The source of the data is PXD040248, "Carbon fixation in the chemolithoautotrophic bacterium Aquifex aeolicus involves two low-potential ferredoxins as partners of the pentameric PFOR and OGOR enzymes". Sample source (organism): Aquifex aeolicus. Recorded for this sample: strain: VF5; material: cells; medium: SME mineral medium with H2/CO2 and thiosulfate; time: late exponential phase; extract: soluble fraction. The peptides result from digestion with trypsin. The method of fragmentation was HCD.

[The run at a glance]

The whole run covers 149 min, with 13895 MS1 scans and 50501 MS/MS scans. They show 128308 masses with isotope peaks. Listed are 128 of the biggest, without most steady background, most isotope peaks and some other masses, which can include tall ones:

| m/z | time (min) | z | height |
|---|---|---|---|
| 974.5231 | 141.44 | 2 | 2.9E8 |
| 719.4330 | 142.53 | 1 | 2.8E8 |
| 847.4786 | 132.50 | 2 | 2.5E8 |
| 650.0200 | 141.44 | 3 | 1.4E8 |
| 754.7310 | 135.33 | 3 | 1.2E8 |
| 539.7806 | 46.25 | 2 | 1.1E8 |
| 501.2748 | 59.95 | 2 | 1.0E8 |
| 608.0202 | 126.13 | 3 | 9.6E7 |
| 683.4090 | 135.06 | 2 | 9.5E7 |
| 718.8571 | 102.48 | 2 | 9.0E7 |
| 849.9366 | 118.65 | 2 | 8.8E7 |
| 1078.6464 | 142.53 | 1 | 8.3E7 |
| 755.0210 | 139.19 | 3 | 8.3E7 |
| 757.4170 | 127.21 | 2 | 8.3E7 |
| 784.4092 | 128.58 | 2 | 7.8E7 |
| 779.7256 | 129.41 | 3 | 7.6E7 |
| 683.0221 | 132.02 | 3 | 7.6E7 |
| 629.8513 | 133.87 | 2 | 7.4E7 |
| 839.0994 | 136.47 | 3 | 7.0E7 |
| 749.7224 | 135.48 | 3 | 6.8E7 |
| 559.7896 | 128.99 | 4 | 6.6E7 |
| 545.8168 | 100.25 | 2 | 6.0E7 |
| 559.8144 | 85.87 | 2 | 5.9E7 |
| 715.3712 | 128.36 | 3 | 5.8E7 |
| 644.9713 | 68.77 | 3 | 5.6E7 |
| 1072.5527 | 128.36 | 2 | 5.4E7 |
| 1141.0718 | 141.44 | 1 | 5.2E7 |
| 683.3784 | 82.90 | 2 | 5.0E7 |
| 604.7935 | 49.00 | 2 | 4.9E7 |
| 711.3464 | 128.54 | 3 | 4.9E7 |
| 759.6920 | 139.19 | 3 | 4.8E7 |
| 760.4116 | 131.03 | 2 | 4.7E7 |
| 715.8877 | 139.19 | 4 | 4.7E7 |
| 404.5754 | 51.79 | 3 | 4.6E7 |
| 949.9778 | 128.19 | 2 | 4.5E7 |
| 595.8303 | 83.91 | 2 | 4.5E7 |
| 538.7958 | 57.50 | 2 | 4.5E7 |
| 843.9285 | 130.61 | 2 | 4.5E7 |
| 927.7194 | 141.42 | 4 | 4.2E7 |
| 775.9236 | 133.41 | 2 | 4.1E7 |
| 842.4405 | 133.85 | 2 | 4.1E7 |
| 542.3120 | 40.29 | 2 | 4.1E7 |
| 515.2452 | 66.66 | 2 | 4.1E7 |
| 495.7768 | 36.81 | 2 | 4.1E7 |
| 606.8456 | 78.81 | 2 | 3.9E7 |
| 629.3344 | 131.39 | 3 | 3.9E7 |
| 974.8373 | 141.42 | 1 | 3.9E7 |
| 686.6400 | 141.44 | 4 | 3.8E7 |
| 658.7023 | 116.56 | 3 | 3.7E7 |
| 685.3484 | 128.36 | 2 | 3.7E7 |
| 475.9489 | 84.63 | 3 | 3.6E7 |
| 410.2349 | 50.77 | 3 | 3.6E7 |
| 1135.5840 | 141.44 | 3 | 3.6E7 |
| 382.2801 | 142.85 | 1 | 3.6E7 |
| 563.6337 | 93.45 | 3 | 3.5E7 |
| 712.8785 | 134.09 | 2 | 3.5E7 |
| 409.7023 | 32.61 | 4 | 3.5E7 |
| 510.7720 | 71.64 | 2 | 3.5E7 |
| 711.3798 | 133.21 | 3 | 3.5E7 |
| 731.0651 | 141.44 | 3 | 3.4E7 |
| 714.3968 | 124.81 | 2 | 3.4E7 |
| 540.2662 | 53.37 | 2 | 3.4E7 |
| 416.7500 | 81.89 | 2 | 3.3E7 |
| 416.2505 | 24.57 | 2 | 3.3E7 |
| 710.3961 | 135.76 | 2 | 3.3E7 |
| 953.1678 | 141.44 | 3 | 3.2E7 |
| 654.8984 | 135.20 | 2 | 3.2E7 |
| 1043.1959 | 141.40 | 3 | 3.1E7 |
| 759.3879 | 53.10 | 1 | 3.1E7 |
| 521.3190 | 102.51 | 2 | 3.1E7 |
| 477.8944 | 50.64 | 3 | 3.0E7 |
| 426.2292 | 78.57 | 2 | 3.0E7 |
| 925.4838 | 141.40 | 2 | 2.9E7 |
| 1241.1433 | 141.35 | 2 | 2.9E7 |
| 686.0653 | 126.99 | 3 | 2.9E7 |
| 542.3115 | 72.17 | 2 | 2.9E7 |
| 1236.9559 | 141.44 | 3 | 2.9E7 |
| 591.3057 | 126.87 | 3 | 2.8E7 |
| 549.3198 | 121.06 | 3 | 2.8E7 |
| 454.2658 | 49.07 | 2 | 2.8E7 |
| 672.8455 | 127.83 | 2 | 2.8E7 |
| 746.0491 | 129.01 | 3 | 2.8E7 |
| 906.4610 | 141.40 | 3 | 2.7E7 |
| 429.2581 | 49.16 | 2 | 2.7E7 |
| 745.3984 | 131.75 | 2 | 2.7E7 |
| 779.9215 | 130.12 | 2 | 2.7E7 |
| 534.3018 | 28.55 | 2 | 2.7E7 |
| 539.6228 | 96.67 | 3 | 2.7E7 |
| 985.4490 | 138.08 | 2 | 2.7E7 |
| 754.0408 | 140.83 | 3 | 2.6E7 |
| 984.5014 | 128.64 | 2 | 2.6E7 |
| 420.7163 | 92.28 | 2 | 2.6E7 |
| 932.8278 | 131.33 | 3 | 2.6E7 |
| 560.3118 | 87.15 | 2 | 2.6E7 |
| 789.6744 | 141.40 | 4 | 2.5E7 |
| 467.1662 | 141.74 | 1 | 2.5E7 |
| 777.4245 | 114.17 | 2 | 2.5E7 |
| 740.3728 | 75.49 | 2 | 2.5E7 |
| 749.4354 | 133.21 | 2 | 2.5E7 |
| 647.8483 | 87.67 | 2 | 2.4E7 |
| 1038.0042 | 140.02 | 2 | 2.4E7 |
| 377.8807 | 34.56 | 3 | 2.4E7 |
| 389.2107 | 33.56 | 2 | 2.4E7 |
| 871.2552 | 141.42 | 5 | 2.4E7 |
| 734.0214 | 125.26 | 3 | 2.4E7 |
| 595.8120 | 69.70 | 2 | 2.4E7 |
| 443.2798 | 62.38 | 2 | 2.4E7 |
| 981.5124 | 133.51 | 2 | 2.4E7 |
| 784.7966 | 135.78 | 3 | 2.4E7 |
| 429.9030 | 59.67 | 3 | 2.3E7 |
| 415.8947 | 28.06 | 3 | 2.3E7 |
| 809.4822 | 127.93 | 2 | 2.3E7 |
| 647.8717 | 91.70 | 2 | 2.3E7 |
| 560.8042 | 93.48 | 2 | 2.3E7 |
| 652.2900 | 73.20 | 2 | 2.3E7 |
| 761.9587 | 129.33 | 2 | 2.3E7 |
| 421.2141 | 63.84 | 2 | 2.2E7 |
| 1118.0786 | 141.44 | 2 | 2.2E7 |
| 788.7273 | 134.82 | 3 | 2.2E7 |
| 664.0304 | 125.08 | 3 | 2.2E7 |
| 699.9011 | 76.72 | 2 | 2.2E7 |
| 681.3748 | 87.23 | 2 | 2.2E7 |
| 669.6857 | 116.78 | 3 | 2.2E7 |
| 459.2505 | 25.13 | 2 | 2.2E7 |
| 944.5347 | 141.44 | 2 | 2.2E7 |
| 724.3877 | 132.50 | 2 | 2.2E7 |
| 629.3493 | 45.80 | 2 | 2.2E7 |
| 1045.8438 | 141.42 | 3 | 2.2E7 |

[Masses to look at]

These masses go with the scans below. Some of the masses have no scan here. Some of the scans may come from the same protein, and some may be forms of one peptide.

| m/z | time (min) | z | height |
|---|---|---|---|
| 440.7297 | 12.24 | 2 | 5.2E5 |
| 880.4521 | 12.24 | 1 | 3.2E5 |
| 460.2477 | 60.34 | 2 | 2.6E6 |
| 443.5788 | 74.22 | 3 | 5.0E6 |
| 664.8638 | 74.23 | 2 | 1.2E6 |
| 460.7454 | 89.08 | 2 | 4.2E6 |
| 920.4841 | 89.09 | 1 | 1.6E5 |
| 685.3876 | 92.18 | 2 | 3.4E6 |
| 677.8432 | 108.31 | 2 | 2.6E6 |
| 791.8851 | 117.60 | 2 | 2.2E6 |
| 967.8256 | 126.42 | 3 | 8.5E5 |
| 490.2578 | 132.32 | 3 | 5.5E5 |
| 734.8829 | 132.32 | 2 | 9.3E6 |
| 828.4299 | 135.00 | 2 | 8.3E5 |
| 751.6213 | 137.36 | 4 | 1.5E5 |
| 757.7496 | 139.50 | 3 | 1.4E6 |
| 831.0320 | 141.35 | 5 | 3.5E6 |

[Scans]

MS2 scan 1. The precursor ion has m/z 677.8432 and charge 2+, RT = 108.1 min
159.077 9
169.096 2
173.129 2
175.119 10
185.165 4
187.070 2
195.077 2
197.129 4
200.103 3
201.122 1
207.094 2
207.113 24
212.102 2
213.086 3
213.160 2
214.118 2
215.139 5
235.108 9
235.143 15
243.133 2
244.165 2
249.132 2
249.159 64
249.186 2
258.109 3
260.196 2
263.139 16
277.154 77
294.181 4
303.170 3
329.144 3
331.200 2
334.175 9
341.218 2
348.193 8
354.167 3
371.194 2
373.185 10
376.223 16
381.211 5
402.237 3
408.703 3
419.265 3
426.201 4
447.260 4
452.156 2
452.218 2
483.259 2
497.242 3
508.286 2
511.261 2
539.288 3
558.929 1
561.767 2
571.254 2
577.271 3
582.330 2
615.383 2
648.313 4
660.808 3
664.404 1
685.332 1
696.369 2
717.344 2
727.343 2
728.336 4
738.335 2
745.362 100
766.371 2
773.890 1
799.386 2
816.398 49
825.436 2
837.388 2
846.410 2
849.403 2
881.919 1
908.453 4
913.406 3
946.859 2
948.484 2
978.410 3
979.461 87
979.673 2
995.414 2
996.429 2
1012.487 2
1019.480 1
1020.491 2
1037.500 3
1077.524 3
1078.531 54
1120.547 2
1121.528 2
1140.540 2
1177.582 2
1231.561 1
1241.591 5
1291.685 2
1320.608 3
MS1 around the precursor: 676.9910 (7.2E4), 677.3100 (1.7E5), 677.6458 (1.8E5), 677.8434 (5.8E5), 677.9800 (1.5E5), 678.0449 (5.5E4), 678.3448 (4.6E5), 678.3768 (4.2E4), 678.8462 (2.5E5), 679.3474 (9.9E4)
What it could be: {"LYVYAPASWER": "99%"}
Source protein: Isoleucine--tRNA ligase (ileS, O66651)
Peak assignments: int(AS) (159.077), int(AP) (169.096), y1 (175.119), int(YA-CO) (207.113), int(YA) (235.108), int(YV-CO) (235.143), a2 (249.159), int(YV) (263.139), b2 (277.154), int(VYA) (334.175), y6++ (373.185), b3 (376.223), y7++ (408.703), int(YVY) (426.201), int(YVYA) (497.242), b4 (539.288), int(PASWE) (571.254), y4 (577.271), y5 (648.313), y6-NH3 (728.336), y6 (745.362), y7 (816.398), y8 (979.461), y9 (1078.531), y10 (1241.591)

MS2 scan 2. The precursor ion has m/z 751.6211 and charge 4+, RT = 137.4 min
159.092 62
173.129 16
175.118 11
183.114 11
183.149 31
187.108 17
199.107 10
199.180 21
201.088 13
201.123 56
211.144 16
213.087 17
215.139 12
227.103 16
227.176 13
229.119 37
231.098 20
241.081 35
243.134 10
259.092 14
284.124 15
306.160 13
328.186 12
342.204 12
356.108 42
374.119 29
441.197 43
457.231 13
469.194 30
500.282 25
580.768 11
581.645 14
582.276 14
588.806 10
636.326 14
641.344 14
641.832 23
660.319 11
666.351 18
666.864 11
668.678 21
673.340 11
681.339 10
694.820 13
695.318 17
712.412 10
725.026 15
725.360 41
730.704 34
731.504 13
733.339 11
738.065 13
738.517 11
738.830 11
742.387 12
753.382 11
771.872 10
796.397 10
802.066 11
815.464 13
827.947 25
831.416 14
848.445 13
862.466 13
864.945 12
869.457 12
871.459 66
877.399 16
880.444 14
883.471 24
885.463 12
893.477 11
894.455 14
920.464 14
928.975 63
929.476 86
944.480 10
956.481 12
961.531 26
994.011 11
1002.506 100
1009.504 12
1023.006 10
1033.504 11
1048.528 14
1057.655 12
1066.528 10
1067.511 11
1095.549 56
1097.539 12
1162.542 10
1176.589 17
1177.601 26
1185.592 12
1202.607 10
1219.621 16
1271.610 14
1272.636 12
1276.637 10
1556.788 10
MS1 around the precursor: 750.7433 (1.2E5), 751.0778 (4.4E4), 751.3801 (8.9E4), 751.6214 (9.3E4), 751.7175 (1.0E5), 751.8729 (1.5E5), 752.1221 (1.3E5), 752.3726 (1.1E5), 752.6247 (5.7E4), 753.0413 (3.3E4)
What it could be: {"EEDILDVWFDSGC[Propionamide]SHAAVIRPLGFQK": "25%"}
Source protein: Isoleucine--tRNA ligase (ileS, O66651), if the peptide is right
Peak assignments: imm. W (159.092), a2 (231.098), b2-H2O (241.081), b2 (259.092), int(LDV) (328.186), int(DIL) (342.204), b3-H2O (356.108), b3 (374.119), int(DILD) (457.231), b4-H2O (469.194), b5-H2O (582.276), y18+++ (668.678), y13++ (712.412), y19+++ (730.704), y21+++ (802.066), y15++ (827.947), y16-H2O++ (862.466), y16++ (871.459), y17-NH3++ (920.464), y17++ (928.975), y17++ 13C (929.476), y18++ (1002.506), y9 (1057.655), y19++ (1095.549), y21++ (1202.607)

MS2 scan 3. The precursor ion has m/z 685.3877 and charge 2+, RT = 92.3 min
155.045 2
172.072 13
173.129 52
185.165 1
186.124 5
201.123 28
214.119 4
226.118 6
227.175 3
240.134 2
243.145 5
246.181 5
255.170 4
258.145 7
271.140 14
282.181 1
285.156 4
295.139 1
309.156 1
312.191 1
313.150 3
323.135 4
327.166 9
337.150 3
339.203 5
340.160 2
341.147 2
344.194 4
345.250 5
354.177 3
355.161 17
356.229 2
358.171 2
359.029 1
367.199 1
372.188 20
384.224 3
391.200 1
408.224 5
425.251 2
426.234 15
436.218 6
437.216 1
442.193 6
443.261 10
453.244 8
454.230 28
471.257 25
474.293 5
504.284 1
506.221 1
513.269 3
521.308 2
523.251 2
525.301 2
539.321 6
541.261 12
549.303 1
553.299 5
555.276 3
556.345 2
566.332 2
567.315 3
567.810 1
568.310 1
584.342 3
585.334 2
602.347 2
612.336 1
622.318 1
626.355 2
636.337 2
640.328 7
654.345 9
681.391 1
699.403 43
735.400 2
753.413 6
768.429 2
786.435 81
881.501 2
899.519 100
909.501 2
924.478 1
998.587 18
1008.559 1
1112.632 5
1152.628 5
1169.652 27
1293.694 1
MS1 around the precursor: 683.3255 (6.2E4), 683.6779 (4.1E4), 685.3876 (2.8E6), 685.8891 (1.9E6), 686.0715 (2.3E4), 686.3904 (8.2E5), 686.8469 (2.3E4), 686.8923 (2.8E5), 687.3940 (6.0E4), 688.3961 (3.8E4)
What it could be: {"SLGNVISPQEVVK": "99%"}
Source protein: Isoleucine--tRNA ligase (ileS, O66651)
Peak assignments: int(GN) (172.072), a2 (173.129), int(NV-CO) (186.124), b2 (201.123), int(NV) (214.119), int(PQ) (226.118), b3-H2O (240.134), y2 (246.181), b3 (258.145), int(GNV) (271.140), int(LGN) (285.156), int(SPQ-H2O) (295.139), int(SPQ) (313.150), a4 (344.194), y3 (345.250), b4-H2O (354.177), b4-NH3 (355.161), b4 (372.188), int(LGNV) (384.224), int(ISPQ) (426.234), int(SPQE) (442.193), a5 (443.261), b5-H2O (453.244), b5-NH3 (454.230), b5 (471.257), y4 (474.293), int(PQEVV) (553.299), a6 (556.345), b6-H2O (566.332), b6-NH3 (567.315), b6 (584.342), y11++ (585.334), y5 (602.347), b7-NH3 (654.345), y6-H2O (681.391), y6 (699.403), b8 (768.429), y7 (786.435), y8-H2O (881.501), y8 (899.519), y9 (998.587), y10 (1112.632), y11-NH3 (1152.628), y11 (1169.652)

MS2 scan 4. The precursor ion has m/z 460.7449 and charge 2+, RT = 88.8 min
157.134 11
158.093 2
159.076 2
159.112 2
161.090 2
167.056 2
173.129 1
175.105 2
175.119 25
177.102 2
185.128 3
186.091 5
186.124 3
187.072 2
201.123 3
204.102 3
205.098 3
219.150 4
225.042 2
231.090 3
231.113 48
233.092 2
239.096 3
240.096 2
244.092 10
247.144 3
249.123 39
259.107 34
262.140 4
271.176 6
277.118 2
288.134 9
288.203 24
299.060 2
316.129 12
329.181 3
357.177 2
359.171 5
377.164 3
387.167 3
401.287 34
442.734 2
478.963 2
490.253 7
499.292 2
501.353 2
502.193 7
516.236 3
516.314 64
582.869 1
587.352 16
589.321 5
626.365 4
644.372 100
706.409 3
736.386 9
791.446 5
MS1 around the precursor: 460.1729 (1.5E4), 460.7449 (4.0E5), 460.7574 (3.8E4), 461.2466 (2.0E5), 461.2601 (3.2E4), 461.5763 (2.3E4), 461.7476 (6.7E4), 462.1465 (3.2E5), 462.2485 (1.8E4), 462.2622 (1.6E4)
What it could be: {"EFGADILR": "99%"}
Source protein: Isoleucine--tRNA ligase (ileS, O66651)
Peak assignments: y1-NH3 (158.093), int(AD-CO) (159.076), y1 (175.119), int(FG-CO) (177.102), int(AD) (187.072), int(FG) (205.098), int(GAD) (244.092), a2 (249.123), b2-H2O (259.107), y2-NH3 (271.176), b2 (277.118), y2 (288.203), b3-H2O (316.129), int(GADI) (357.177), b4-H2O (387.167), y3 (401.287), y4-NH3 (499.292), b5-H2O (502.193), y4 (516.314), y5 (587.352), y6-H2O (626.365), y6 (644.372), y7 (791.446)
Likely also present: ALFVIDDK (2+), giving b2 (185.128), y2 (262.140), y3 (377.164), y4 (490.253), y5 (589.321), y6 (736.386)

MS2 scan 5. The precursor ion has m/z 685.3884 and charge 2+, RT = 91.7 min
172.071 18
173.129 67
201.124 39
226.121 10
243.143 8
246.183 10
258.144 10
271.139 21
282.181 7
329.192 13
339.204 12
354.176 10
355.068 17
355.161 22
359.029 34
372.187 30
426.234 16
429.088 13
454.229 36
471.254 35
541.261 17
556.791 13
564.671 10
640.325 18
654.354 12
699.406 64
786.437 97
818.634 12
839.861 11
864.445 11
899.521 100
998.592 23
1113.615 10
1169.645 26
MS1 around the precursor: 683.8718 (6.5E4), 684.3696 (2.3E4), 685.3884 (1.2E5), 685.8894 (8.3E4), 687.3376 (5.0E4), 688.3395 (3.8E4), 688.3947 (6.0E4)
The same precursor as scan 3. Recurring here: scan 3's b4, b5, y2, y6, y7, y8, y9 and y11.
What it could be: {"SLGNVISPQEVVK": "99%"}
Source protein: Isoleucine--tRNA ligase (ileS, O66651)
Peak assignments: int(GN) (172.071), a2 (173.129), b2 (201.124), int(PQ) (226.121), y2 (246.183), b3 (258.144), int(GNV) (271.139), b4-H2O (354.176), b4-NH3 (355.161), b4 (372.187), int(ISPQ) (426.234), b5-NH3 (454.229), b5 (471.254), b7-NH3 (654.354), y6 (699.406), y7 (786.437), y8 (899.521), y9 (998.592), y11 (1169.645)

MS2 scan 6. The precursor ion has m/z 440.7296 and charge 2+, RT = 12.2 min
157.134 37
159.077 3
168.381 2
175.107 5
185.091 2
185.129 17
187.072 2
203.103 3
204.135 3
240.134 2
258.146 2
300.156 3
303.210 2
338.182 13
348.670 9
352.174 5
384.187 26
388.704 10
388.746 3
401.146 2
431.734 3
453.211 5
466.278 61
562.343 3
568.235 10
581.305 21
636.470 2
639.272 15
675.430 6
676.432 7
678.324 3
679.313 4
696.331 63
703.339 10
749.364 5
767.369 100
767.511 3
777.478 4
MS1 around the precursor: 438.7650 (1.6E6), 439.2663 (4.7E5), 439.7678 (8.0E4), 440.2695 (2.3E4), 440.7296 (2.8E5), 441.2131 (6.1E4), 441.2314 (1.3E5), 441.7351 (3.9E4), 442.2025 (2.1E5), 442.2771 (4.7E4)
What it could be: {"IADDYRK": "99%"}
Source protein: Isoleucine--tRNA ligase (ileS, O66651)
Peak assignments: a2 (157.134), int(AD-CO) (159.077), b2 (185.129), int(AD) (187.072), b3 (300.156), y5++ (348.670), y6++ (384.187), y3 (466.278), y4 (581.305), y5-H2O (678.324), y5 (696.331), y6-H2O (749.364), y6 (767.369)

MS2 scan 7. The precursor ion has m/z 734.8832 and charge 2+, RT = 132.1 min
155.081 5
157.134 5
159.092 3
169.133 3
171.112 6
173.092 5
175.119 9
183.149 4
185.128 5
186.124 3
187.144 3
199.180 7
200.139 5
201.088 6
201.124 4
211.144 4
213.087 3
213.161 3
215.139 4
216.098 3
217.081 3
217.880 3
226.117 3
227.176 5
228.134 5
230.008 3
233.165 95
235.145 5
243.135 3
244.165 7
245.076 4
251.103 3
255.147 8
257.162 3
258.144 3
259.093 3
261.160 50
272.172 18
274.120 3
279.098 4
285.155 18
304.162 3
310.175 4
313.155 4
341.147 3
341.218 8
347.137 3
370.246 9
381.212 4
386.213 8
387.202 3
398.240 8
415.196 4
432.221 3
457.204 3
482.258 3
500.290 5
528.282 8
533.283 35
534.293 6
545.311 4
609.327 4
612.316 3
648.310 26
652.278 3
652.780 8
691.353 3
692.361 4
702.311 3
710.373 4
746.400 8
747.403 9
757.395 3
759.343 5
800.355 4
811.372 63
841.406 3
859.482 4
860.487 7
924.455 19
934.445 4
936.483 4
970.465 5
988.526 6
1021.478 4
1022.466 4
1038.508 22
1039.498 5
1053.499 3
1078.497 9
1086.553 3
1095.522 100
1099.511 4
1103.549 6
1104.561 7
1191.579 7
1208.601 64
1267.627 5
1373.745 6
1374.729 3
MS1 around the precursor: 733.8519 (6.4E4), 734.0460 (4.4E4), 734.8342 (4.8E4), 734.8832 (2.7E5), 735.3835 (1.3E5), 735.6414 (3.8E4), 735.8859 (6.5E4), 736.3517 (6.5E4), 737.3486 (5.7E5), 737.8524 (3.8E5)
What it could be: {"FIIGNLYDFNPR": "99%"}
Source protein: Isoleucine--tRNA ligase (ileS, O66651)
Peak assignments: int(IG) (171.112), y1 (175.119), int(II-CO) (199.180), int(NL-CO) (200.139), int(II) (227.176), int(NL) (228.134), a2 (233.165), int(YD-CO) (251.103), y2-NH3 (255.147), b2 (261.160), y2 (272.172), int(YD) (279.098), int(IGN) (285.155), y3 (386.213), int(IIGN) (398.240), b5-NH3 (528.282), y4 (533.283), b5 (545.311), y5 (648.310), y6 (811.372), y7 (924.455), b8 (936.483), y8-NH3 (1021.478), y8 (1038.508), y9-NH3 (1078.497), y9 (1095.522), y10-NH3 (1191.579), y10 (1208.601)

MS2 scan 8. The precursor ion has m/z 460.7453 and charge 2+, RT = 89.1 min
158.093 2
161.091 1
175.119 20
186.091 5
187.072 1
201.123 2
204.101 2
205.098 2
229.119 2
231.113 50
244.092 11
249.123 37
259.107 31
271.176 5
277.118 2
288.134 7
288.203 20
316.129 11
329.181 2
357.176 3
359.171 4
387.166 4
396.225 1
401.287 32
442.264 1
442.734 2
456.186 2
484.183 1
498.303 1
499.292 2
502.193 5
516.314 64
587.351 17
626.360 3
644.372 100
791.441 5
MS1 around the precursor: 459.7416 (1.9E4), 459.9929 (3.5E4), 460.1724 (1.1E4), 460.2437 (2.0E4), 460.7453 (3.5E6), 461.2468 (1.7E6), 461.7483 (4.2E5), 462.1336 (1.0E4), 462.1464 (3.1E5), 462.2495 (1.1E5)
The same precursor as scan 4 and at about the same time. Shared peaks include that scan's b2, y1, y2, y3, y4, y5, y6 and y7.
What it could be: {"EFGADILR": "99%"}
Source protein: Isoleucine--tRNA ligase (ileS, O66651)
Peak assignments: y1-NH3 (158.093), y1 (175.119), int(AD) (187.072), int(DI-CO) (201.123), int(FG) (205.098), int(DI) (229.119), int(GAD) (244.092), a2 (249.123), b2-H2O (259.107), y2-NH3 (271.176), b2 (277.118), y2 (288.203), b3-H2O (316.129), int(GADI) (357.176), b4-H2O (387.166), y7++ (396.225), y3 (401.287), y4-H2O (498.303), y4-NH3 (499.292), b5-H2O (502.193), y4 (516.314), y5 (587.351), y6-H2O (626.360), y6 (644.372), y7 (791.441)

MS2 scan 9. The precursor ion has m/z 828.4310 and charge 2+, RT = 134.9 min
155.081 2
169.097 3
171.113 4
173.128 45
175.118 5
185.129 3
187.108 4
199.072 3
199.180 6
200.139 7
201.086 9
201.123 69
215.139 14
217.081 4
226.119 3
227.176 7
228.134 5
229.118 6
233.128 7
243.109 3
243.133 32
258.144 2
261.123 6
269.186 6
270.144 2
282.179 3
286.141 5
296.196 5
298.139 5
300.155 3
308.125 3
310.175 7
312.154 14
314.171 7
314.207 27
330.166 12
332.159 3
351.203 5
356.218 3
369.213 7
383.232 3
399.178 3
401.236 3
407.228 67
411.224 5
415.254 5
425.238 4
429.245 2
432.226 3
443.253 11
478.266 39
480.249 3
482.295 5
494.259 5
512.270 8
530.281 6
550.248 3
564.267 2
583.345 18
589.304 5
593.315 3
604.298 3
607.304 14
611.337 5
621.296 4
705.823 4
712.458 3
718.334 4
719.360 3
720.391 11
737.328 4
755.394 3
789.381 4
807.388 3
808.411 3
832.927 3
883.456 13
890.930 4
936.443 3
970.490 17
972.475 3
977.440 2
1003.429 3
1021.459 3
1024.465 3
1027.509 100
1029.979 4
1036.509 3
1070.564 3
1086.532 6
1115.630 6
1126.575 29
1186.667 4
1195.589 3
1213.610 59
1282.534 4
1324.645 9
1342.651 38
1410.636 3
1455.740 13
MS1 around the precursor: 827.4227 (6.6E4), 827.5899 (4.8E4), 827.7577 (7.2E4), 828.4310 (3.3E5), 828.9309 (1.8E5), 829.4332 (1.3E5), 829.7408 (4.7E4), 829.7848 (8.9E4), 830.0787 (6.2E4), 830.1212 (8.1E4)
What it could be: {"SLLESVGSYLEAPYK": "99%"}
Source protein: Isoleucine--tRNA ligase (ileS, O66651)
Peak assignments: int(AP) (169.097), a2 (173.128), int(SV) (187.108), int(ES-H2O) (199.072), int(LL-CO) (199.180), int(EA) (201.086), b2 (201.123), int(LE-CO) (215.139), int(ES) (217.081), int(LL) (227.176), int(PY-CO) (233.128), int(LE) (243.133), int(PY) (261.123), b3-H2O (296.196), int(EAP) (298.139), int(GSY) (308.125), y2 (310.175), int(LES-H2O) (312.154), int(LEA) (314.171), b3 (314.207), int(LES) (330.166), int(APY) (332.159), int(LLE) (356.218), y3 (407.228), int(LEAP) (411.224), a4 (415.254), b4-H2O (425.238), b4 (443.253), y4 (478.266), b5-H2O (512.270), b5 (530.281), y5-H2O (589.304), y5 (607.304), b6-H2O (611.337), y13-H2O++ (719.360), y6 (720.391), b8-H2O (755.394), y7 (883.456), y8 (970.490), y9 (1027.509), y10 (1126.575), y11-H2O (1195.589), y11 (1213.610), y12-H2O (1324.645), y12 (1342.651), y13 (1455.740)

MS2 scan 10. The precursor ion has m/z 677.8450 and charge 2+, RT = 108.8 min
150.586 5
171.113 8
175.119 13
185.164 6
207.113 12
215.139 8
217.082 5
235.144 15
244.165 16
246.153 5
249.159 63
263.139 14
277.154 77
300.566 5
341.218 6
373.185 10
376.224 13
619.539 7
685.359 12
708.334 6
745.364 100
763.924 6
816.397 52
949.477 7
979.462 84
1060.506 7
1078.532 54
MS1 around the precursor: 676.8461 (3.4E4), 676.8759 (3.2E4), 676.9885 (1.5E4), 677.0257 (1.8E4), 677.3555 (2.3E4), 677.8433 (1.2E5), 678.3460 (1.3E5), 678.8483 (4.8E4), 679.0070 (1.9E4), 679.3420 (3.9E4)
Same precursor as scan 1. Recurring here: scan 1's b2, b3, y1, y6, y6++, y7, y8 and y9.
What it could be: {"LYVYAPASWER": "99%"}
Source protein: Isoleucine--tRNA ligase (ileS, O66651)
Peak assignments: y1 (175.119), int(YV-CO) (235.144), a2 (249.159), int(YV) (263.139), b2 (277.154), y6++ (373.185), b3 (376.224), y6 (745.364), y7 (816.397), y8 (979.462), y9 (1078.532)

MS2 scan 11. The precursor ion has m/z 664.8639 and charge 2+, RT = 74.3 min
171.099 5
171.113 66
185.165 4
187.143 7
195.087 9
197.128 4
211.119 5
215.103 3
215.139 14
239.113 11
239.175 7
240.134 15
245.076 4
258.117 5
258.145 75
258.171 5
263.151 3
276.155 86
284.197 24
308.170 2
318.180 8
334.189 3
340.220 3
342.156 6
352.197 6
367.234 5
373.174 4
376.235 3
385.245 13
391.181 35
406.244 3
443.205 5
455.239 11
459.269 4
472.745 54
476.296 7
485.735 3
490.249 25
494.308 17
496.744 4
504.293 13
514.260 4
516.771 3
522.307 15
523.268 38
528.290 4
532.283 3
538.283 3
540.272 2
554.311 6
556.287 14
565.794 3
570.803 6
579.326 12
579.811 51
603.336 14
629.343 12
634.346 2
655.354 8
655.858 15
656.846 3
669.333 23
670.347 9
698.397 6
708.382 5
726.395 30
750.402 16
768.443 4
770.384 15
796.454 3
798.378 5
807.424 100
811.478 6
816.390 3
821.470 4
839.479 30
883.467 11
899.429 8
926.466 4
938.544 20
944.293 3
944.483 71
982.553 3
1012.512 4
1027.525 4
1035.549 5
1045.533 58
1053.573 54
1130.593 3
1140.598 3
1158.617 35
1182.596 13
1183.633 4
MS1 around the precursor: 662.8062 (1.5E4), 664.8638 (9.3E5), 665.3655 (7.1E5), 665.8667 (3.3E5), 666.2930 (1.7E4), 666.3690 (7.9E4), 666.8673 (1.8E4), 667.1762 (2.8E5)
What it could be: {"AVLTHGFIVDEK": "99%"}
Source protein: Isoleucine--tRNA ligase (ileS, O66651)
Peak assignments: b2 (171.113), int(LT-CO) (187.143), int(HG) (195.087), int(LT-H2O) (197.128), int(TH-CO) (211.119), int(VD) (215.103), int(LT) (215.139), int(TH) (239.113), int(DE) (245.076), y2-H2O (258.145), y2 (276.155), b3 (284.197), int(GFI) (318.180), int(LTH-H2O) (334.189), int(HGF) (342.156), int(LTH) (352.197), b4-H2O (367.234), y3-H2O (373.174), b4 (385.245), y3 (391.181), int(THGF) (443.205), int(HGFI) (455.239), y8++ (472.745), y4 (490.249), a5 (494.308), b5-H2O (504.293), y9-H2O++ (514.260), b5 (522.307), y9++ (523.268), y10-H2O++ (570.803), b6 (579.326), y10++ (579.811), y5 (603.336), y11++ (629.343), prec-H2O++ (655.858), a7 (698.397), b7-H2O (708.382), b7 (726.395), y6 (750.402), y7 (807.424), a8 (811.478), b8-H2O (821.470), b8 (839.479), y8-H2O (926.466), b9 (938.544), y8 (944.483), y9-H2O (1027.525), b10-H2O (1035.549), y9 (1045.533), b10 (1053.573), y10-H2O (1140.598), y10 (1158.617)

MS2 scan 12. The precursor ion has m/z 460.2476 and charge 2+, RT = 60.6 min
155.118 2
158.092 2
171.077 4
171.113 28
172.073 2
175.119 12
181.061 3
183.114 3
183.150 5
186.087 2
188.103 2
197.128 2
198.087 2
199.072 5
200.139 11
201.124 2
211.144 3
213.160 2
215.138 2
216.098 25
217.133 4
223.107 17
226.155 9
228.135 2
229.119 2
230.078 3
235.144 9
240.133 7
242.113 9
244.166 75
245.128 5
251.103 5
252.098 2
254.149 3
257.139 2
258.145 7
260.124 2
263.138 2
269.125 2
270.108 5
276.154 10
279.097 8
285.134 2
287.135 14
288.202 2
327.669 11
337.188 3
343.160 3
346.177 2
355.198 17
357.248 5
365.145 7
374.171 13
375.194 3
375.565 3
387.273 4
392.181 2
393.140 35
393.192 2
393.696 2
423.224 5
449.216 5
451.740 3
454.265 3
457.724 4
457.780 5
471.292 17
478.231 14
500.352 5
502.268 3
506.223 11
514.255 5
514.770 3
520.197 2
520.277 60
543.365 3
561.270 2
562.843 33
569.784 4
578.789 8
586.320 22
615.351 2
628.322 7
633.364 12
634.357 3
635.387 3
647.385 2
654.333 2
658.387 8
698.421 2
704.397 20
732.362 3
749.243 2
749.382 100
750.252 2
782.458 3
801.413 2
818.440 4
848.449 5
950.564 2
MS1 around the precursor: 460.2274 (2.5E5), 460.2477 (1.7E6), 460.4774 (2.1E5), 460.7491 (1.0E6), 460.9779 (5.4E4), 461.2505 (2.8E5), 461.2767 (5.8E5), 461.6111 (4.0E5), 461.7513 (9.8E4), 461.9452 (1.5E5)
What it could be: {"TNALPFEK": "99%"}
Source protein: Isoleucine--tRNA ligase (ileS, O66651)
Peak assignments: a2 (188.103), b2-H2O (198.087), b2-NH3 (199.072), b2 (216.098), y2-H2O (258.145), b3-H2O (269.125), b3-NH3 (270.108), y2 (276.154), b3 (287.135), int(PFE) (374.171), y3 (423.224), y4-H2O (502.268), y4 (520.277), y5-H2O (615.351), y5 (633.364), y6 (704.397), y7-NH3 (801.413), y7 (818.440)

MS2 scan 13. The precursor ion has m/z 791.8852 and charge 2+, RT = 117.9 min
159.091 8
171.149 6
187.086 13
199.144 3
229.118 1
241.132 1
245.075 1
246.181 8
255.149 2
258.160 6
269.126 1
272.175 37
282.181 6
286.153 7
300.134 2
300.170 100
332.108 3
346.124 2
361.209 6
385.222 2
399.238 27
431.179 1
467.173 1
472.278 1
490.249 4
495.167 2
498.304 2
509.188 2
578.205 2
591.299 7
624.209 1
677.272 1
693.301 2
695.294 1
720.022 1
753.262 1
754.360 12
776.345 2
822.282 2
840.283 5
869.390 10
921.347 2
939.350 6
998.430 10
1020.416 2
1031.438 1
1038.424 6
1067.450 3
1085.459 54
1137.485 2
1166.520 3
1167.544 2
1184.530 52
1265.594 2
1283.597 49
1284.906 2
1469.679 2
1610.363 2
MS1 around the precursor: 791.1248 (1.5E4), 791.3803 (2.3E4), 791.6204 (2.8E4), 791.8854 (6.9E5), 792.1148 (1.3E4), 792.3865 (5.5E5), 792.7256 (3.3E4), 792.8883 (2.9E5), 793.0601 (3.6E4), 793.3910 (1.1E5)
What it could be: {"LWVVSEDYTEDVK": "99%"}
Source protein: Isoleucine--tRNA ligase (ileS, O66651)
Peak assignments: imm. W (159.091), int(VV-CO) (171.149), int(VV) (199.144), int(ED) (245.075), y2 (246.181), int(WV-CO) (258.160), a2 (272.175), int(WV) (286.153), b2 (300.170), int(SED) (332.108), int(TED) (346.124), y3 (361.209), int(WVV) (385.222), b3 (399.238), int(VSED) (431.179), y4 (490.249), b4 (498.304), int(EDYT) (509.188), y5 (591.299), y6 (754.360), y7 (869.390), y8 (998.430), y9-H2O (1067.450), y9 (1085.459), y10-H2O (1166.520), y10 (1184.530), y11-H2O (1265.594), y11 (1283.597), y12 (1469.679)

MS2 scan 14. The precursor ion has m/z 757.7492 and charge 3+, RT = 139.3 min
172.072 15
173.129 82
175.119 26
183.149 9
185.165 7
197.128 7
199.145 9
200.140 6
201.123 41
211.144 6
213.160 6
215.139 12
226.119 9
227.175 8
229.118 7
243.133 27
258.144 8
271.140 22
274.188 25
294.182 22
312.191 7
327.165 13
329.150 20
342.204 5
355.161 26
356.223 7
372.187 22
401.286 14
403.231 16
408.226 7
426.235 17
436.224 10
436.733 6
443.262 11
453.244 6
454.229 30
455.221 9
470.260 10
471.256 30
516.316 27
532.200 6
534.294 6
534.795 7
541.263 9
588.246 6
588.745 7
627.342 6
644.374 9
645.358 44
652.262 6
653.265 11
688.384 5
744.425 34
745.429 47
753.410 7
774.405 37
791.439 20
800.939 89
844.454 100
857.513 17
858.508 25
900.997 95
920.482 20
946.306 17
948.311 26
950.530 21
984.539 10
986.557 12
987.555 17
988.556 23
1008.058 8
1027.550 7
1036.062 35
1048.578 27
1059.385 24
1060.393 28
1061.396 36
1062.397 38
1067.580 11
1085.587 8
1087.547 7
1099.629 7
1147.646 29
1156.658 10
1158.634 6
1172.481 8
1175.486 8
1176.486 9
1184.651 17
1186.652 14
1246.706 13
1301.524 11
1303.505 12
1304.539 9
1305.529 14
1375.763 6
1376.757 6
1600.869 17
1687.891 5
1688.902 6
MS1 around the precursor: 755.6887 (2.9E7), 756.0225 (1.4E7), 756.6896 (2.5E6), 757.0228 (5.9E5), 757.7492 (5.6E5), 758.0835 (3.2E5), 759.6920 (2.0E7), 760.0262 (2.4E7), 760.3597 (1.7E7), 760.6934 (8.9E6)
Relative to scan 5, this peptide measures about 901.46 Da heavier. The peaks in common include that scan's b2, b3, b4 and b5. Moved by the same mass: scan 5's y2 to 1147.646 (y10 here), y6 to 1600.869 (y14 here), y7 to 1687.891 (y15 here).
What it could be: {"SLGNVISPQEVVKEFGADILR": "99%"}
Source protein: Isoleucine--tRNA ligase (ileS, O66651)
Peak assignments: int(GN) (172.072), a2 (173.129), y1 (175.119), int(VI-CO) (185.165), int(VV) (199.145), b2 (201.123), int(VI) (213.160), int(PQ) (226.119), int(IL) (227.175), int(EV) (229.118), b3 (258.144), int(GNV) (271.140), y5++ (294.182), int(DIL) (342.204), b4-NH3 (355.161), b4 (372.187), y3 (401.286), int(ISPQ) (426.235), a5 (443.262), b5-H2O (453.244), b5-NH3 (454.229), b5 (471.256), y4 (516.316), y6-NH3 (627.342), y6 (644.374), y12++ (688.384), y7 (791.439), y14++ (800.939), y15++ (844.454), y16++ (900.997), y8 (920.482), y17++ (950.530), y19-NH3++ (1027.550), y19++ (1036.062), y9 (1048.578), y10 (1147.646), y11 (1246.706), y12 (1375.763), y12 13C (1376.757), y14 (1600.869), y15 (1687.891), y15 13C (1688.902)

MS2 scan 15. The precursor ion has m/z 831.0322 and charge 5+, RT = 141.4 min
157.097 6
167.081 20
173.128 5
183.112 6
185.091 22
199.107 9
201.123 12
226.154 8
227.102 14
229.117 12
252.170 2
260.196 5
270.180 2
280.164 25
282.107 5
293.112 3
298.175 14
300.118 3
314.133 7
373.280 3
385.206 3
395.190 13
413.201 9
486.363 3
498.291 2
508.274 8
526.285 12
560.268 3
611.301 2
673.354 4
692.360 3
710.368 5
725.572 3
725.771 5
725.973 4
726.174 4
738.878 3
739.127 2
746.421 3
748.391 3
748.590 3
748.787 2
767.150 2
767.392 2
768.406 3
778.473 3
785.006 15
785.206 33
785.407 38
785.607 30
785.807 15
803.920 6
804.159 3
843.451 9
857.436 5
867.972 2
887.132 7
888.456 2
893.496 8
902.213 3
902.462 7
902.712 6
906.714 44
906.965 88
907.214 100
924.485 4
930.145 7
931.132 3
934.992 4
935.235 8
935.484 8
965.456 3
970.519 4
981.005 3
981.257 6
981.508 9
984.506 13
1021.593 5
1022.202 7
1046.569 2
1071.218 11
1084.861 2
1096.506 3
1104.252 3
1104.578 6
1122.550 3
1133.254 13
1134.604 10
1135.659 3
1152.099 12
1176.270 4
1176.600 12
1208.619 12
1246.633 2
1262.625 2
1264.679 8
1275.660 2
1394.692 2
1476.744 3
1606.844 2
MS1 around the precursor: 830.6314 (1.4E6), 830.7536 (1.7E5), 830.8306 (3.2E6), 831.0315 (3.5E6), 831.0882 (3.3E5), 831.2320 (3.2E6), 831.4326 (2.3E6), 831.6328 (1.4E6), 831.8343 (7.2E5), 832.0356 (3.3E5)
What it could be: {"LDPSLPESVFLYEMPKPDENLKDEEVLKDYEILLK selected as M+2": "99%"}
Source protein: Isoleucine--tRNA ligase (ileS, O66651)
Peak assignments: a2 (201.123), b2 (229.117), y2 (260.196), int(DPS-H2O) (282.107), a3 (298.175), int(DPS) (300.118), int(PES) (314.133), y3 (373.280), a4 (385.206), b4-H2O (395.190), b4 (413.201), y4 (486.363), a5 (498.291), b5-H2O (508.274), b5 (526.285), int(PESVF) (560.268), int(PSLPES) (611.301), int(PESVFL) (673.354), y12++ (746.421), y19+++ (768.406), y6 (778.473), y33^5 (785.006), y33^5 13C (785.206), y33^5 13C2 (785.407), y33^5 13C3 (785.607), y13++ (803.920), y21+++ (843.451), y14++ (867.972), y22+++ (887.132), y7 (893.496), y23+++ (930.145), y24+++ (984.506), y8 (1021.593), y25+++ (1022.202), y26+++ (1071.218), y27+++ (1104.252), y27+++ 13C (1104.578), y28+++ (1133.254), y19++ (1152.099), y29+++ (1176.270), y29+++ 13C (1176.600), y30+++ (1208.619), y21++ (1264.679), y23++ (1394.692), y13 (1606.844)

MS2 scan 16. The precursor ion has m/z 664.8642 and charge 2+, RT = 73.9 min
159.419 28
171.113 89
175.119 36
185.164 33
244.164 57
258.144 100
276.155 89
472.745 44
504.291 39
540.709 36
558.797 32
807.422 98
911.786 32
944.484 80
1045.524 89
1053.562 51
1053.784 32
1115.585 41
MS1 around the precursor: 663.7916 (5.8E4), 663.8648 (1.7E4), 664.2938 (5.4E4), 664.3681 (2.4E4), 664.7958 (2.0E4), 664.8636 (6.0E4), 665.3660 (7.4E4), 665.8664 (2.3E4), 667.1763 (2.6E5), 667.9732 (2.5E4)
The same precursor as scan 11 and at about the same time. Shared peaks include that scan's b2, b10, y2, y7, y8, y8++ and y9.
What it could be: {"AVLTHGFIVDEK": "90%"}
Source protein: Isoleucine--tRNA ligase (ileS, O66651)
Peak assignments: b2 (171.113), y2-H2O (258.144), y2 (276.155), y8++ (472.745), b5-H2O (504.291), y7 (807.422), y8 (944.484), y9 (1045.524), b10 (1053.562)

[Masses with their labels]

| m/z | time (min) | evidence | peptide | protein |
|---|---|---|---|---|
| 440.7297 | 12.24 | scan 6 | IADDYRK | ileS |
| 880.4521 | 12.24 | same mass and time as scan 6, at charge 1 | IADDYRK | ileS |
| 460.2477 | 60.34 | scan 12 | TNALPFEK | ileS |
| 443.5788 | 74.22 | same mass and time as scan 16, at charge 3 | AVLTHGFIVDEK | ileS |
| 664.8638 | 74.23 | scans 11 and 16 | AVLTHGFIVDEK | ileS |
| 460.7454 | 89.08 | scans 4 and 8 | EFGADILR | ileS |
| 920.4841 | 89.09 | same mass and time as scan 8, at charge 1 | EFGADILR | ileS |
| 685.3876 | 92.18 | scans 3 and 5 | SLGNVISPQEVVK | ileS |
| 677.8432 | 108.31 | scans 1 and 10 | LYVYAPASWER | ileS |
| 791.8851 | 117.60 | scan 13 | LWVVSEDYTEDVK | ileS |
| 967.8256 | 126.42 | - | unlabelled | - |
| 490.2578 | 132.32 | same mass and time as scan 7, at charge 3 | FIIGNLYDFNPR | ileS |
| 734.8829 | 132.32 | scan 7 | FIIGNLYDFNPR | ileS |
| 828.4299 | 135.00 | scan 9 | SLLESVGSYLEAPYK | ileS |
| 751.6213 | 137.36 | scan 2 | EEDILDVWFDSGC[Propionamide]SHAAVIRPLGFQK (only a guess) | ileS, if the peptide is right |
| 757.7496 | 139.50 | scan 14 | SLGNVISPQEVVKEFGADILR | ileS |
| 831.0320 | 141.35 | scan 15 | LDPSLPESVFLYEMPKPDENLKDEEVLKDYEILLK selected as M+2 | ileS |

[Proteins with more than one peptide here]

- Scans 1, 3, 4, 5, 6, 7, 8, 9, 10, 11, 12, 13, 14, 15 and 16: 11 peptides of Isoleucine--tRNA ligase (ileS, O66651). These scans cover residues 595-621, 628-661, 670-676, 683-702, 757-767 and 803-837 of its 956 residues. Scan 2 may belong here too.